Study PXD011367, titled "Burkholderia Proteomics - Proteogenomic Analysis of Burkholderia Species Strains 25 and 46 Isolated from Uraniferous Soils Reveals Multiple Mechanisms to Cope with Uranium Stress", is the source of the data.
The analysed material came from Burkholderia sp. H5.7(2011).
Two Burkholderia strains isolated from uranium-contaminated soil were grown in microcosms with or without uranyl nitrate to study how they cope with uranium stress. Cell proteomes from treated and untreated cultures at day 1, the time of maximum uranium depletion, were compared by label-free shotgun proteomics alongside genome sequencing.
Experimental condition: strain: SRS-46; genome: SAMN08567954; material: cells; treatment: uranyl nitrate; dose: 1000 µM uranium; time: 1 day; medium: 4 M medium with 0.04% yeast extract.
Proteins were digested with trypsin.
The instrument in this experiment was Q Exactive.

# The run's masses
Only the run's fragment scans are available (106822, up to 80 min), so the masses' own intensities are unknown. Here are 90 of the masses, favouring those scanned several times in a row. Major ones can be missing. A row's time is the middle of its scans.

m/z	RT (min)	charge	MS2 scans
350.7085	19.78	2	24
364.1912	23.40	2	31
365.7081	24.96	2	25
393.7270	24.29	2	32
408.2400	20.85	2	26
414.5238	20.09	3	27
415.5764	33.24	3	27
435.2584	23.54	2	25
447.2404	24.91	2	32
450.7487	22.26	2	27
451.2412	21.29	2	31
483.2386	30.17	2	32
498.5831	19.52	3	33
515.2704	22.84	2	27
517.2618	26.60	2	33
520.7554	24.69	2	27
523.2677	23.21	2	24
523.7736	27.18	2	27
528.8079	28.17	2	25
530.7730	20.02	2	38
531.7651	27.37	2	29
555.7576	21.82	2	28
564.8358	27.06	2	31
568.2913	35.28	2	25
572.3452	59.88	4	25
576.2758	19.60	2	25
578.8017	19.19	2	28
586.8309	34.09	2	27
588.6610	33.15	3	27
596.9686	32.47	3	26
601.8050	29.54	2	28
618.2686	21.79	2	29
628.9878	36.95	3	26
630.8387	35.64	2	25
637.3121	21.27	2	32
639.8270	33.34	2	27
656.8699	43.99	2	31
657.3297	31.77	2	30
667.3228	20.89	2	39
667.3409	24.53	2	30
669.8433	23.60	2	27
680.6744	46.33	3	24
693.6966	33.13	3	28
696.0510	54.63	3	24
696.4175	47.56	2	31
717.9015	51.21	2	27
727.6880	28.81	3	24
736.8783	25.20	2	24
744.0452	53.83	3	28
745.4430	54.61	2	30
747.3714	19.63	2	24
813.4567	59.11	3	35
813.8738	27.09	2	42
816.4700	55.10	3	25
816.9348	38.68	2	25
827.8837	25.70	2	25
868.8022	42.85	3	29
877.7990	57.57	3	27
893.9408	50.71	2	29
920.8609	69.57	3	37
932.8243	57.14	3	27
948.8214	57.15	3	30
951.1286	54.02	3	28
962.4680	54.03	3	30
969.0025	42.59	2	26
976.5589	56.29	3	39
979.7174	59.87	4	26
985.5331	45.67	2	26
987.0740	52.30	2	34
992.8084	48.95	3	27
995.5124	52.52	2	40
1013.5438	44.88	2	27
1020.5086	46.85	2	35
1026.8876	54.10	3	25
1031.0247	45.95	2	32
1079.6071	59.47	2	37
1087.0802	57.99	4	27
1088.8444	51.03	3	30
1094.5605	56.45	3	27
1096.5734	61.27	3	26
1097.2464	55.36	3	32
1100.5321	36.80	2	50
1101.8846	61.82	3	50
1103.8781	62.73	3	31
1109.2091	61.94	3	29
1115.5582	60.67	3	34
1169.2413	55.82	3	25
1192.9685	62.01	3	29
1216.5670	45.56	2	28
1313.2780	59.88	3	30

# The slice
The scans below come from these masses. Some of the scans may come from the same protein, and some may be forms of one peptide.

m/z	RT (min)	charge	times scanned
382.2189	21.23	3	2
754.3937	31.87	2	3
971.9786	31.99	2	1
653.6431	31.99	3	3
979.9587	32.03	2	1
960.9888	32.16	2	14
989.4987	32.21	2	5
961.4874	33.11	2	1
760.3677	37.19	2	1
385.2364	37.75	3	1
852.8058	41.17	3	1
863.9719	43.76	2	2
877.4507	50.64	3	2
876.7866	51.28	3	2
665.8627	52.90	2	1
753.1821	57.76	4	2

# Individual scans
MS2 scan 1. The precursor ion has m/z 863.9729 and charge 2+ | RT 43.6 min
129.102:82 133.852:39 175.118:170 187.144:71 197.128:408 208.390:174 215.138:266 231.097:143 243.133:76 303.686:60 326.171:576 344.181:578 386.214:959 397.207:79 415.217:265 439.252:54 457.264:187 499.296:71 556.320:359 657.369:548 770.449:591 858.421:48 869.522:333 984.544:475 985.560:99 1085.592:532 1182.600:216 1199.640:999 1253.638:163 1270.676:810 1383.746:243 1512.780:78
Interpretation: LTELANTDVLTGLPNR (very strong, 99%)
From: Cyclic di-GMP phosphodiesterase (C5615_02675, A0A2S8J450, Burkholderia cepacia)
Fragment matches: 175.118 [y1], 386.214 [y3], 499.296 [y4], 556.320 [y5], 657.369 [y6], 770.449 [y7], 869.522 [y8], 984.544 [y9], 1085.592 [y10], 1199.640 [y11], 1270.676 [y12], 1383.746 [y13], 1512.780 [y14], 215.138 [b2], 344.181 [b3], 457.264 [b4], 858.421 [b8], 1182.600 [y11-17], 1253.638 [y12-17], 197.128 [b2-18], 326.171 [b3-18], 439.252 [b4-18], 187.144 [a2], 231.097 [int(TE)], 243.133 [int(EL)], 415.217 [int(TELA)]

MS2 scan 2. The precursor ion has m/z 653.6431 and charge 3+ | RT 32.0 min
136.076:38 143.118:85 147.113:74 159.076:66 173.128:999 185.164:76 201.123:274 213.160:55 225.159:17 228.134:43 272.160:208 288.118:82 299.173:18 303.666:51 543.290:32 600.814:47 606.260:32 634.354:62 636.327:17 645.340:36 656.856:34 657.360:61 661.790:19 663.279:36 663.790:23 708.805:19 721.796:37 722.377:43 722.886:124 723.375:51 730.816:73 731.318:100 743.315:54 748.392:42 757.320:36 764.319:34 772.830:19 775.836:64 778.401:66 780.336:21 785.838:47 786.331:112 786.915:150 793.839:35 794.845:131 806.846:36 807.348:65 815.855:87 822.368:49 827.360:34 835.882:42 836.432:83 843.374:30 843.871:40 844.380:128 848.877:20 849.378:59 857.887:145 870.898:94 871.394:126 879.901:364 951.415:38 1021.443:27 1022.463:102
Interpretation: SIAVQAATNTTDNPQYVK and a calcium ion in place of two protons (+37.947 Da), position not fixed by the fragments (weak, 40%)
From: Uncharacterized protein (WJ68_12340, A0A118RCC2, Burkholderia ubonensis), if the peptide is right
Fragment matches: 147.113 [y1], 634.354 [y5], 748.392 [y6], 730.816 [y13(2+)], 794.845 [y14(2+)], 844.380 [y15(2+)], 879.901 [y16(2+)], 201.123 [b2], 272.160 [b3], 785.838 [y14-18(2+)], 786.331 [y14-17(2+)], 870.898 [y16-18(2+)], 871.394 [y16-17(2+)], 173.128 [a2], 228.134 [int(VQ)], 299.173 [int(AVQ)], 136.076 [imm(Y)], 731.318 [y13(2+) iso1]

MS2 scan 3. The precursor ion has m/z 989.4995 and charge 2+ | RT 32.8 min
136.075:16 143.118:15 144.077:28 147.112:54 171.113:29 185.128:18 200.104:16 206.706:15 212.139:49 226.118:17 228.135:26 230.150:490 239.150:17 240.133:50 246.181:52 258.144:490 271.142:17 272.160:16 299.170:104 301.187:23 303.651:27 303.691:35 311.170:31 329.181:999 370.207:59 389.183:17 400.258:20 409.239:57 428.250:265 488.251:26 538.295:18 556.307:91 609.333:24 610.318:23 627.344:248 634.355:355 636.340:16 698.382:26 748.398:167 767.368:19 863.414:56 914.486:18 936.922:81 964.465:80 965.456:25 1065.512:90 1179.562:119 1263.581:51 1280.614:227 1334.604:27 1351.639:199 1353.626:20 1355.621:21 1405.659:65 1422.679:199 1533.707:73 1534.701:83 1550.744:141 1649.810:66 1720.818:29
Interpretation: (+57.02)-SIAVQAATNTTDNPQYVK (moderate, 70%)
From: Uncharacterized protein (WJ68_12340, A0A118RCC2, Burkholderia ubonensis), if the peptide is right
Fragment matches: 147.112 [y1], 246.181 [y2], 409.239 [y3], 634.355 [y5], 748.398 [y6], 863.414 [y7], 964.465 [y8], 1065.512 [y9], 1179.562 [y10], 1280.614 [y11], 1351.639 [y12], 1422.679 [y13], 1550.744 [y14], 1649.810 [y15], 258.144 [b2], 329.181 [b3], 428.250 [b4], 556.307 [b5], 627.344 [b6], 698.382 [b7], 1263.581 [y11-17], 1334.604 [y12-17], 1405.659 [y13-17], 1533.707 [y14-17], 767.368 [y14-17(2+)], 240.133 [b2-18], 311.170 [b3-18], 538.295 [b5-18], 609.333 [b6-18], 610.318 [b6-17], 230.150 [a2], 301.187 [a3], 143.118 [int(AV-28)], 171.113 [int(AV)], 185.128 [int(IA)], 200.104 [int(QA)], 226.118 [int(PQ)], 228.135 [int(VQ)], 299.170 [int(AVQ)], 370.207 [int(AVQA)], 389.183 [int(PQY)], 488.251 [int(PQYV)], 136.075 [imm(Y)], 1534.701 [y14-17 iso1]

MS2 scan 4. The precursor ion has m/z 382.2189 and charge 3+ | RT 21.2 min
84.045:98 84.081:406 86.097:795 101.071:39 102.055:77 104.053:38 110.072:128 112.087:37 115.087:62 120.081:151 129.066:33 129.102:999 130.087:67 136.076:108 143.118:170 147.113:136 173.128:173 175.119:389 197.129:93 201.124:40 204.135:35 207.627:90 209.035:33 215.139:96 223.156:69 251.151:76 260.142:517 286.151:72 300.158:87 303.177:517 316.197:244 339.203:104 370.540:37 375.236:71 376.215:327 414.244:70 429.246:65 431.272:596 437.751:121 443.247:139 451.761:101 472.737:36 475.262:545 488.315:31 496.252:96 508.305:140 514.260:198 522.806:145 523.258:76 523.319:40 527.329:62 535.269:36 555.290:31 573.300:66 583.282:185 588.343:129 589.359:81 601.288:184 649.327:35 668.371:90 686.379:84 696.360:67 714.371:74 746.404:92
Interpretation: EIRDSLKQR (very strong, 99%)
From: Large-conductance mechanosensitive channel (mscL, A0AA88Z3I5, Burkholderia cepacia)
Fragment matches: 175.119 [y1], 303.177 [y2], 431.272 [y3], 316.197 [y5(2+)], 451.761 [y7(2+)], 508.305 [y8(2+)], 339.203 [y8(3+)], 514.260 [b4], 601.288 [b5], 714.371 [b6], 286.151 [y2-17], 414.244 [y3-17], 207.627 [y3-17(2+)], 527.329 [y4-17], 443.247 [y7-17(2+)], 496.252 [b4-18], 583.282 [b5-18], 696.360 [b6-18], 102.055 [a1], 215.139 [a2], 573.300 [a5], 686.379 [a6], 376.215 [parent-18(3+)], 173.128 [int(SL-28)], 201.124 [int(SL)], 84.045 [imm(E-18)], 84.081 [imm(K-17)], 86.097 [imm(L/I)], 101.071 [imm(Q)], 112.087 [imm(R-17)]

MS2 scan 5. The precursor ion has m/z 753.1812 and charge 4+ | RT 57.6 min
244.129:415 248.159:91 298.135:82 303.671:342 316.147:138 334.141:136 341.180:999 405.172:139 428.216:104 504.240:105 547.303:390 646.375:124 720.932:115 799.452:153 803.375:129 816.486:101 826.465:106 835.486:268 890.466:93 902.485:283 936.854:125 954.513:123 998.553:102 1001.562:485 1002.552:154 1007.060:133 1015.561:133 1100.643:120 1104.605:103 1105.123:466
Interpretation: no confident match

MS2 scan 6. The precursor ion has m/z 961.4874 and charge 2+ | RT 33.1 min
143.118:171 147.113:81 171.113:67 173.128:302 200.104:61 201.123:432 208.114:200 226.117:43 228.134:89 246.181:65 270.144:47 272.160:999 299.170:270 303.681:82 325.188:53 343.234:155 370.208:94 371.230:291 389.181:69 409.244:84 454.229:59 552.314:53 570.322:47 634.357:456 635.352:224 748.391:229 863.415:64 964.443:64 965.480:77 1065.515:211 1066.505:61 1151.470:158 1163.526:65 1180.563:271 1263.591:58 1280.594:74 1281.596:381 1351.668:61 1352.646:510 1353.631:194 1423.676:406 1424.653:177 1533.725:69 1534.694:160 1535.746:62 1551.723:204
Interpretation: SIAVQAATN(+0.98)TTDNPQYVK (strong, 95%)
From: Uncharacterized protein (WJ68_12340, A0A118RCC2, Burkholderia ubonensis)
Fragment matches: 147.113 [y1], 246.181 [y2], 409.244 [y3], 634.357 [y5], 748.391 [y6], 863.415 [y7], 1065.515 [y9], 1180.563 [y10], 1281.596 [y11], 1352.646 [y12], 1423.676 [y13], 1551.723 [y14], 201.123 [b2], 272.160 [b3], 371.230 [b4], 570.322 [b6], 1163.526 [y10-17], 1263.591 [y11-18], 1533.725 [y14-18], 1534.694 [y14-17], 552.314 [b6-18], 173.128 [a2], 343.234 [a4], 143.118 [int(AV-28)], 171.113 [int(AV)], 200.104 [int(QA)], 226.117 [int(PQ)], 228.134 [int(VQ)], 299.170 [int(AVQ)], 370.208 [int(AVQA)], 389.181 [int(PQY)]

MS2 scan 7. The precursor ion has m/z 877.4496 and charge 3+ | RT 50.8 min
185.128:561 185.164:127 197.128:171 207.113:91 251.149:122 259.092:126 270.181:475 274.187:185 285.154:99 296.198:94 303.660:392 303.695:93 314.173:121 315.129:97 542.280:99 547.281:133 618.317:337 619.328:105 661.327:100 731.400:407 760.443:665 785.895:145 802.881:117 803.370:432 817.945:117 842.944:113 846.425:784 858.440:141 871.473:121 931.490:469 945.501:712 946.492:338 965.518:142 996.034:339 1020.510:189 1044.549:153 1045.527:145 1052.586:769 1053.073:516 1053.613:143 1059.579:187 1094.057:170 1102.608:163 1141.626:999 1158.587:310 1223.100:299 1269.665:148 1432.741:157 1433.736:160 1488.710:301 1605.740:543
Interpretation: ALEEEQFVLHYQ(+0.98)PVVDIATGDVR at M+1 (moderate, 80%) / ALEEEQ(+0.98)FVLHYQPVVDIATGDVR at M+1 (very weak, 10%)
From: Cyclic di-GMP phosphodiesterase (C5615_02675, A0A2S8J450, Burkholderia cepacia)
Fragment matches, assuming the first: 274.187 [y2], 547.281 [y5], 618.317 [y6], 731.400 [y7], 846.425 [y8], 945.501 [y9], 1044.549 [y10], 1141.626 [y11], 1433.736 [y13], 785.895 [y14(2+)], 965.518 [y17(2+)], 1094.057 [y19(2+)], 1158.587 [y20(2+)], 1223.100 [y21(2+)], 185.128 [b2], 314.173 [b3], 1488.710 [b12], 197.128 [int(PV)], 251.149 [int(LH)], 259.092 [int(EE)], 296.198 [int(PVV)]

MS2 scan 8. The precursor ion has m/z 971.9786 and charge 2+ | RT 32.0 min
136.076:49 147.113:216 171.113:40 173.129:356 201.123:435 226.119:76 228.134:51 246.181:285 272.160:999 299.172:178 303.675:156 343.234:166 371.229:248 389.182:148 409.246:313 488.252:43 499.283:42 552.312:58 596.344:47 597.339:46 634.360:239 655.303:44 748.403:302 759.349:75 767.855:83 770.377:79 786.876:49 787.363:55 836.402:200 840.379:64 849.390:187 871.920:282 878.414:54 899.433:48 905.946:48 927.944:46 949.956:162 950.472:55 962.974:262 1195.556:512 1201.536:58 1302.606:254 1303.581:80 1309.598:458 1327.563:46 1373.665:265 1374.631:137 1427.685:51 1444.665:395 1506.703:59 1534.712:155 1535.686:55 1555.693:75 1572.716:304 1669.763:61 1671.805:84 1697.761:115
Relative to scan 6, the neutral mass is about 20.98 Da heavier. Recurring here: scan 6's b2, b3, b4, y1, y2, y3, y5 and y6. Moved by the same mass: that scan's y10 to 1201.536, y11 to 1302.606, y13 to 1444.665, y14 to 1572.716.
Interpretation: SIAVQAATNTTDNPQYVK with a sodium ion in place of a proton (+21.982 Da) (unlocalised) (strong, 90%)
From: Uncharacterized protein (WJ68_12340, A0A118RCC2, Burkholderia ubonensis)
Fragment matches: 147.113 [y1], 246.181 [y2], 409.246 [y3], 634.360 [y5], 748.403 [y6], 1201.536 [y10], 1302.606 [y11], 1444.665 [y13], 1572.716 [y14], 786.876 [y14(2+)], 1671.805 [y15], 836.402 [y15(2+)], 871.920 [y16(2+)], 201.123 [b2], 272.160 [b3], 371.229 [b4], 499.283 [b5], 1195.556 [b12], 1309.598 [b13], 1534.712 [b15], 1697.761 [b16], 1555.693 [y14-17], 552.312 [b6-18], 173.129 [a2], 343.234 [a4], 962.974 [parent-18(2+)], 171.113 [int(AV)], 226.119 [int(PQ)], 228.134 [int(VQ)], 299.172 [int(AVQ)], 389.182 [int(PQY)], 488.252 [int(PQYV)], 136.076 [imm(Y)]

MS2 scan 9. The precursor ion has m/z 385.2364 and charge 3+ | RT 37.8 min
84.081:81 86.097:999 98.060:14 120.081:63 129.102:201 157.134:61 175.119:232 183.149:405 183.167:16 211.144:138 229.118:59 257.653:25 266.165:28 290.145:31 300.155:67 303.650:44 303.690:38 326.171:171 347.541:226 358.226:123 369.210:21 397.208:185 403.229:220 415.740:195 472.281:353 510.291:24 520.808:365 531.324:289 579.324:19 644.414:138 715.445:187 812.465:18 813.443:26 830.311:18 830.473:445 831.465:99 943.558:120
Interpretation: LPLDAIKLDR (very strong, 99%)
From: Cyclic di-GMP phosphodiesterase (C5615_02675, A0A2S8J450, Burkholderia cepacia)
Fragment matches: 175.119 [y1], 290.145 [y2], 403.229 [y3], 531.324 [y4], 266.165 [y4(2+)], 644.414 [y5], 715.445 [y6], 358.226 [y6(2+)], 830.473 [y7], 415.740 [y7(2+)], 943.558 [y8], 472.281 [y8(2+)], 520.808 [y9(2+)], 347.541 [y9(3+)], 211.144 [b2], 510.291 [b5], 257.653 [y4-17(2+)], 812.465 [y7-18], 813.443 [y7-17], 183.149 [a2], 229.118 [int(LD)], 300.155 [int(LDA)], 326.171 [int(PLD)], 397.208 [int(PLDA)], 84.081 [imm(K-17)], 86.097 [imm(L/I)]

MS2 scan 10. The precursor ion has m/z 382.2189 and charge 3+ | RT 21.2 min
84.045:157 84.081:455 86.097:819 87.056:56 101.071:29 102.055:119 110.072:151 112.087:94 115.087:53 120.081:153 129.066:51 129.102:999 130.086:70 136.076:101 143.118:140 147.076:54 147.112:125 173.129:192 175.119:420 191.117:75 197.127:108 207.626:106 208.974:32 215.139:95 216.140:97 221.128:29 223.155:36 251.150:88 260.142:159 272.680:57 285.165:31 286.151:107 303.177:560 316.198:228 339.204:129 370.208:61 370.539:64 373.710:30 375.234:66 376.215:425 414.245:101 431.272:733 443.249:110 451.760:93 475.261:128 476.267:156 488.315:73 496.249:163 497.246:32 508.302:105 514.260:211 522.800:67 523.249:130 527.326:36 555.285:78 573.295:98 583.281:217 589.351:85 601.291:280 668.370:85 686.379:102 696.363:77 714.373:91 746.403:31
The same precursor as scan 4 and at about the same time. Recurring here: that scan's b6, y1, y2, y3, y5(2+), y7(2+), y8(2+) and y8(3+).
Interpretation: EIRDSLKQR (very strong, 99%)
From: Large-conductance mechanosensitive channel (mscL, A0AA88Z3I5, Burkholderia cepacia)
Fragment matches: 175.119 [y1], 303.177 [y2], 431.272 [y3], 216.140 [y3(2+)], 272.680 [y4(2+)], 316.198 [y5(2+)], 373.710 [y6(2+)], 451.760 [y7(2+)], 508.302 [y8(2+)], 339.204 [y8(3+)], 514.260 [b4], 601.291 [b5], 714.373 [b6], 285.165 [y2-18], 286.151 [y2-17], 414.245 [y3-17], 207.626 [y3-17(2+)], 527.326 [y4-17], 443.249 [y7-17(2+)], 191.117 [b3-18(2+)], 496.249 [b4-18], 583.281 [b5-18], 696.363 [b6-18], 102.055 [a1], 215.139 [a2], 573.295 [a5], 686.379 [a6], 376.215 [parent-18(3+)], 84.045 [imm(E-18)], 84.081 [imm(K-17)], 86.097 [imm(L/I)], 101.071 [imm(Q)], 112.087 [imm(R-17)]

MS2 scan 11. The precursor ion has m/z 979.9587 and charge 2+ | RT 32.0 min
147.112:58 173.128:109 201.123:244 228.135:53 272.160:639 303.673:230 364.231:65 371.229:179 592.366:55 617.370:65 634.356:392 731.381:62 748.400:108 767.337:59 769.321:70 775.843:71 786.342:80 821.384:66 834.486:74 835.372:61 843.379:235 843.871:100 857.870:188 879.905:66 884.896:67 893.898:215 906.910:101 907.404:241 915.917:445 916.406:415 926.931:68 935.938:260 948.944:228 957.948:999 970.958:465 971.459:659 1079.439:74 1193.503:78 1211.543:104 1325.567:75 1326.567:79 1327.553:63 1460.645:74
Interpretation: SIAVQAATNTTDNPQYVK plus a calcium ion in place of two protons (+37.947 Da), site not determined (weak, 40%)
From: Uncharacterized protein (WJ68_12340, A0A118RCC2, Burkholderia ubonensis), if the peptide is right
Fragment matches: 147.112 [y1], 634.356 [y5], 748.400 [y6], 1460.645 [y13], 879.905 [y16(2+)], 201.123 [b2], 272.160 [b3], 371.229 [b4], 1325.567 [b13], 731.381 [y6-17], 786.342 [y14-17(2+)], 835.372 [y15-18(2+)], 1193.503 [b12-18], 173.128 [a2], 970.958 [parent-18(2+)], 971.459 [parent-17(2+)], 228.135 [int(VQ)], 1326.567 [b13 iso1]

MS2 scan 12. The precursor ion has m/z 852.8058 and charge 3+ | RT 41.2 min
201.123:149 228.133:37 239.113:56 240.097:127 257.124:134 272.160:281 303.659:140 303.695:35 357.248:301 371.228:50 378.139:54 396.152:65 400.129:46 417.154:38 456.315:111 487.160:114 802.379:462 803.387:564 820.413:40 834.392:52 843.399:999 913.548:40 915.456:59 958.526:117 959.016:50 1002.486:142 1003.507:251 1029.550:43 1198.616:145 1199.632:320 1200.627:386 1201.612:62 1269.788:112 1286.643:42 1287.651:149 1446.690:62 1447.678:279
Relative to scan 8, this peptide measures about 613.45 Da heavier. Recurring here: that scan's b2, b3 and b4.
Interpretation: SIAVQAATNTTDNPQYVKVVVPIK (strong, 90%)
From: Uncharacterized protein (WJ68_12340, A0A118RCC2, Burkholderia ubonensis)
Fragment matches: 357.248 [y3], 456.315 [y4], 1269.788 [y11], 958.526 [y17(2+)], 201.123 [b2], 272.160 [b3], 371.228 [b4]

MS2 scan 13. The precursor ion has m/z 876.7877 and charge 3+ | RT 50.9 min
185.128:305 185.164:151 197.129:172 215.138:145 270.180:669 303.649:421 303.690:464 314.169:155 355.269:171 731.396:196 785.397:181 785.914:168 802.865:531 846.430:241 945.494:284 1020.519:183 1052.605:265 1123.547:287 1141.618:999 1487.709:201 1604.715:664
Interpretation: ALEEEQFVLHYQPVVDIATGDVR (strong, 90%)
From: Cyclic di-GMP phosphodiesterase (C5615_02675, A0A2S8J450, Burkholderia cepacia)
Fragment matches: 731.396 [y7], 846.430 [y8], 945.494 [y9], 1141.618 [y11], 785.397 [y14(2+)], 185.128 [b2], 314.169 [b3], 1487.709 [b12], 1020.519 [y18-17(2+)], 197.129 [int(PV)]

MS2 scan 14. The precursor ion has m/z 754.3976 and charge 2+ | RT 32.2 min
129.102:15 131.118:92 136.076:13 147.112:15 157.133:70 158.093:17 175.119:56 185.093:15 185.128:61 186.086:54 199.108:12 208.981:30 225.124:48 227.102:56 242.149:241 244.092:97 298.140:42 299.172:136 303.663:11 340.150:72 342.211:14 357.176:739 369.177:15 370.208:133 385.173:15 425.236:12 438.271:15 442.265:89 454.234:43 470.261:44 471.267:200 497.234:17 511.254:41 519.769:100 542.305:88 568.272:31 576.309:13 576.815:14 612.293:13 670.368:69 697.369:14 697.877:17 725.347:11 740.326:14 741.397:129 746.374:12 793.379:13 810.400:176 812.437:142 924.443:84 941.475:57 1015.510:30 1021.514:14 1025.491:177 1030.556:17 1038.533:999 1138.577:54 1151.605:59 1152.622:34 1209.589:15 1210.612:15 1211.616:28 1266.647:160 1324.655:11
Interpretation: LQDLPEAAQAPGAAR (very strong, 99%)
From: 2-methylaconitate cis-trans isomerase PrpF (prpF, A0AB74CZE9, Burkholderia ubonensis)
Fragment matches: 175.119 [y1], 471.267 [y5], 542.305 [y6], 670.368 [y7], 741.397 [y8], 812.437 [y9], 941.475 [y10], 1038.533 [y11], 519.769 [y11(2+)], 1151.605 [y12], 576.309 [y12(2+)], 1266.647 [y13], 242.149 [b2], 357.176 [b3], 470.261 [b4], 158.093 [y1-17], 454.234 [y5-17], 924.443 [y10-17], 1021.514 [y11-17], 511.254 [y11-17(2+)], 225.124 [b2-17], 340.150 [b3-17], 442.265 [a4], 199.108 [int(PE-28)], 227.102 [int(PE)], 244.092 [int(QD)], 298.140 [int(PEA)], 369.177 [int(PEAA)], 497.234 [int(PEAAQ)], 568.272 [int(PEAAQA)], 576.815 [y12(2+) iso1]
Probable co-eluting peptide: ALNAITNPTTNSYK (2+), giving 147.112 [y1], 185.128 [b2], 299.172 [b3], 370.208 [b4], 810.400 [y7], 1025.491 [y9], 1138.577 [y10]

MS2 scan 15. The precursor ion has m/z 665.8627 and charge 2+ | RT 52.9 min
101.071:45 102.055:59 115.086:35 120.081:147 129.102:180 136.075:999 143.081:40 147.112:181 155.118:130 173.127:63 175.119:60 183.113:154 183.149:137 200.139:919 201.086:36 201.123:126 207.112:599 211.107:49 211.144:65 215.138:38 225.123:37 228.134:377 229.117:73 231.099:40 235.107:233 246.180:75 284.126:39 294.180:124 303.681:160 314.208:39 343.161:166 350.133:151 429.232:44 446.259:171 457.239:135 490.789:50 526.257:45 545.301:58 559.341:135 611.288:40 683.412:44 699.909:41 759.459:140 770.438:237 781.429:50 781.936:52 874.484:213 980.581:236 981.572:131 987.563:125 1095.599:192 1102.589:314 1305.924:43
Interpretation: not identified
Several fragments fit a peptide of similar m/z: NLDLDSIIAEVK (2+), giving 147.112 [y1], 228.134 [b2], 246.180 [y2], 343.161 [b3], 446.259 [y4], 559.341 [y5], 759.459 [y7], 874.484 [y8]

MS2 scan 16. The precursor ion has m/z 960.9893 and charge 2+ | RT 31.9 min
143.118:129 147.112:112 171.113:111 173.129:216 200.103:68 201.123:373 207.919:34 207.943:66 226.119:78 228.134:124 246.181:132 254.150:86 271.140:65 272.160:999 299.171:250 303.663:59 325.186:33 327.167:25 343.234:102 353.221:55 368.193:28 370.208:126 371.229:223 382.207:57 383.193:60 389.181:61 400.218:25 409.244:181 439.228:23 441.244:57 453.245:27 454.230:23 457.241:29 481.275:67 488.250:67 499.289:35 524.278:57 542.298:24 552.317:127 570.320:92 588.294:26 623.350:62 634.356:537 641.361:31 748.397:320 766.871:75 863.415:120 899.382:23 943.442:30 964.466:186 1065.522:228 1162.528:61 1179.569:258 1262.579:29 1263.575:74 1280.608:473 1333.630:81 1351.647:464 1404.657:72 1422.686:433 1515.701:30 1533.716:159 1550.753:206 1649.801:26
Against scan 6, the neutral mass is about 1.00 Da lighter. Recurring here: that scan's b6, y1, y2, y3, y5, y6, y7 and y9. Shifted by that mass: that scan's y10 to 1179.569, y11 to 1280.608, y12 to 1351.647, y13 to 1422.686, y14 to 1550.753.
Interpretation: SIAVQAATNTTDNPQYVK (very strong, 99%)
From: Uncharacterized protein (WJ68_12340, A0A118RCC2, Burkholderia ubonensis)
Fragment matches: 147.112 [y1], 246.181 [y2], 409.244 [y3], 634.356 [y5], 748.397 [y6], 863.415 [y7], 964.466 [y8], 1065.522 [y9], 1179.569 [y10], 1280.608 [y11], 1351.647 [y12], 1422.686 [y13], 1550.753 [y14], 1649.801 [y15], 201.123 [b2], 272.160 [b3], 371.229 [b4], 499.289 [b5], 570.320 [b6], 641.361 [b7], 1162.528 [y10-17], 1263.575 [y11-17], 1333.630 [y12-18], 1404.657 [y13-18], 1533.716 [y14-17], 766.871 [y14-18(2+)], 254.150 [b3-18], 353.221 [b4-18], 481.275 [b5-18], 552.317 [b6-18], 623.350 [b7-18], 173.129 [a2], 343.234 [a4], 143.118 [int(AV-28)], 171.113 [int(AV)], 200.103 [int(QA)], 226.119 [int(PQ)], 228.134 [int(VQ)], 271.140 [int(QAA)], 299.171 [int(AVQ)], 370.208 [int(AVQA)], 389.181 [int(PQY)], 488.250 [int(PQYV)]

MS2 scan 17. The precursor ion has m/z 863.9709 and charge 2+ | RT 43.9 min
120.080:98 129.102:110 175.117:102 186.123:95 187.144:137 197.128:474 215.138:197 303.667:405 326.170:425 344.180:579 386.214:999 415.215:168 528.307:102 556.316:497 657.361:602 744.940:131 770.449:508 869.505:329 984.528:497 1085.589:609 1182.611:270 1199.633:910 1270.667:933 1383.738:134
Same precursor as scan 1 and at about the same time. Shared peaks include that scan's y6, y7, y8, y9, y10, y11, y12 and y13.
Interpretation: LTELANTDVLTGLPNR (very strong, 99%)
From: Cyclic di-GMP phosphodiesterase (C5615_02675, A0A2S8J450, Burkholderia cepacia)
Fragment matches: 175.117 [y1], 386.214 [y3], 556.316 [y5], 657.361 [y6], 770.449 [y7], 869.505 [y8], 984.528 [y9], 1085.589 [y10], 1199.633 [y11], 1270.667 [y12], 1383.738 [y13], 215.138 [b2], 344.180 [b3], 528.307 [b5], 1182.611 [y11-17], 197.128 [b2-18], 326.170 [b3-18], 187.144 [a2], 415.215 [int(TELA)]

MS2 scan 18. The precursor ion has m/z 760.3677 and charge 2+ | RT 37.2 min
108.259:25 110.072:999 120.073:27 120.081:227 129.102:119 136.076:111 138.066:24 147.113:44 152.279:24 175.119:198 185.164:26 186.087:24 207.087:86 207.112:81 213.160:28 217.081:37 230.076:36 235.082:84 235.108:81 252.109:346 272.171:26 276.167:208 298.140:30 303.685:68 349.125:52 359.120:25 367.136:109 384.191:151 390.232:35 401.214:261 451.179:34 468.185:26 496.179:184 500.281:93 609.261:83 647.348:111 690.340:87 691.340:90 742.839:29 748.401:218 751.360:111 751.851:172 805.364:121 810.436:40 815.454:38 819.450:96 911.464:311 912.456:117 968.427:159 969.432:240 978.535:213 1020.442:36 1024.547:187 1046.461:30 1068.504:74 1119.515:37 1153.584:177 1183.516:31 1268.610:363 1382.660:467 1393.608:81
Interpretation: HNDELYTFVPER (very strong, 99%)
From: MucB/RseB family protein (DM43_2950, A0AA89CHK8, Burkholderia cepacia)
Fragment matches: 175.119 [y1], 401.214 [y3], 500.281 [y4], 647.348 [y5], 748.401 [y6], 911.464 [y7], 1024.547 [y8], 1153.584 [y9], 1268.610 [y10], 1382.660 [y11], 252.109 [b2], 367.136 [b3], 496.179 [b4], 609.261 [b5], 1020.442 [b8], 1119.515 [b9], 384.191 [y3-17], 235.082 [b2-17], 349.125 [b3-18], 468.185 [a4], 751.360 [parent-18(2+)], 751.851 [parent-17(2+)], 230.076 [int(ND)], 359.120 [int(NDE)], 110.072 [imm(H)], 120.081 [imm(F)], 136.076 [imm(Y)]

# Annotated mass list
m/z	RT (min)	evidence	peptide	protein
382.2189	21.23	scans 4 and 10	EIRDSLKQR	mscL
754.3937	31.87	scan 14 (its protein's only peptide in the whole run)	LQDLPEAAQAPGAAR	prpF (rests on one peptide)
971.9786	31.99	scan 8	SIAVQAATNTTDNPQYVK, carrying a sodium ion in place of a proton (+21.982 Da) at an undetermined site	Uncharacterized protein (A0A118RCC2)
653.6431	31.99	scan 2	SIAVQAATNTTDNPQYVK + a calcium ion in place of two protons (+37.947 Da) (site open) (only a guess)	Uncharacterized protein (A0A118RCC2), if the peptide is right
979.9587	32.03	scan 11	SIAVQAATNTTDNPQYVK and a calcium ion in place of two protons (+37.947 Da), position not fixed by the fragments (only a guess)	Uncharacterized protein (A0A118RCC2), if the peptide is right
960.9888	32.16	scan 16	SIAVQAATNTTDNPQYVK	Uncharacterized protein (A0A118RCC2)
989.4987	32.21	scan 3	(+57.02)-SIAVQAATNTTDNPQYVK (uncertain)	Uncharacterized protein (A0A118RCC2), if the peptide is right
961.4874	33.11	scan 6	SIAVQAATN(+0.98)TTDNPQYVK	Uncharacterized protein (A0A118RCC2)
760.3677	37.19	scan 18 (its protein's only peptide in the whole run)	HNDELYTFVPER	MucB/RseB family protein (A0AA89CHK8) (rests on one peptide)
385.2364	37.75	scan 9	LPLDAIKLDR	Cyclic di-GMP phosphodiesterase (A0A2S8J450)
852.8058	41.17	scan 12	SIAVQAATNTTDNPQYVKVVVPIK	Uncharacterized protein (A0A118RCC2)
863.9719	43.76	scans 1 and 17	LTELANTDVLTGLPNR	Cyclic di-GMP phosphodiesterase (A0A2S8J450)
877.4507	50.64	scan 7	ALEEEQFVLHYQ(+0.98)PVVDIATGDVR at M+1 (uncertain)	Cyclic di-GMP phosphodiesterase (A0A2S8J450)
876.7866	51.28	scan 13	ALEEEQFVLHYQPVVDIATGDVR	Cyclic di-GMP phosphodiesterase (A0A2S8J450)
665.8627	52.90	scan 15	not assigned	-
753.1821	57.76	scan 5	not assigned	-

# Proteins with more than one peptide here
- Scans 1, 7, 9, 13 and 17: 3 peptides of Cyclic di-GMP phosphodiesterase (C5615_02675, A0A2S8J450, Burkholderia cepacia). These scans cover residues 232-247, 418-440 and 578-587 of its 667 residues.
- Scans 6, 8, 12 and 16: 2 peptides of Uncharacterized protein (WJ68_12340, A0A118RCC2, Burkholderia ubonensis). These scans cover residues 61-84 of its 127 residues. Scans 2, 3 and 11 may belong here too.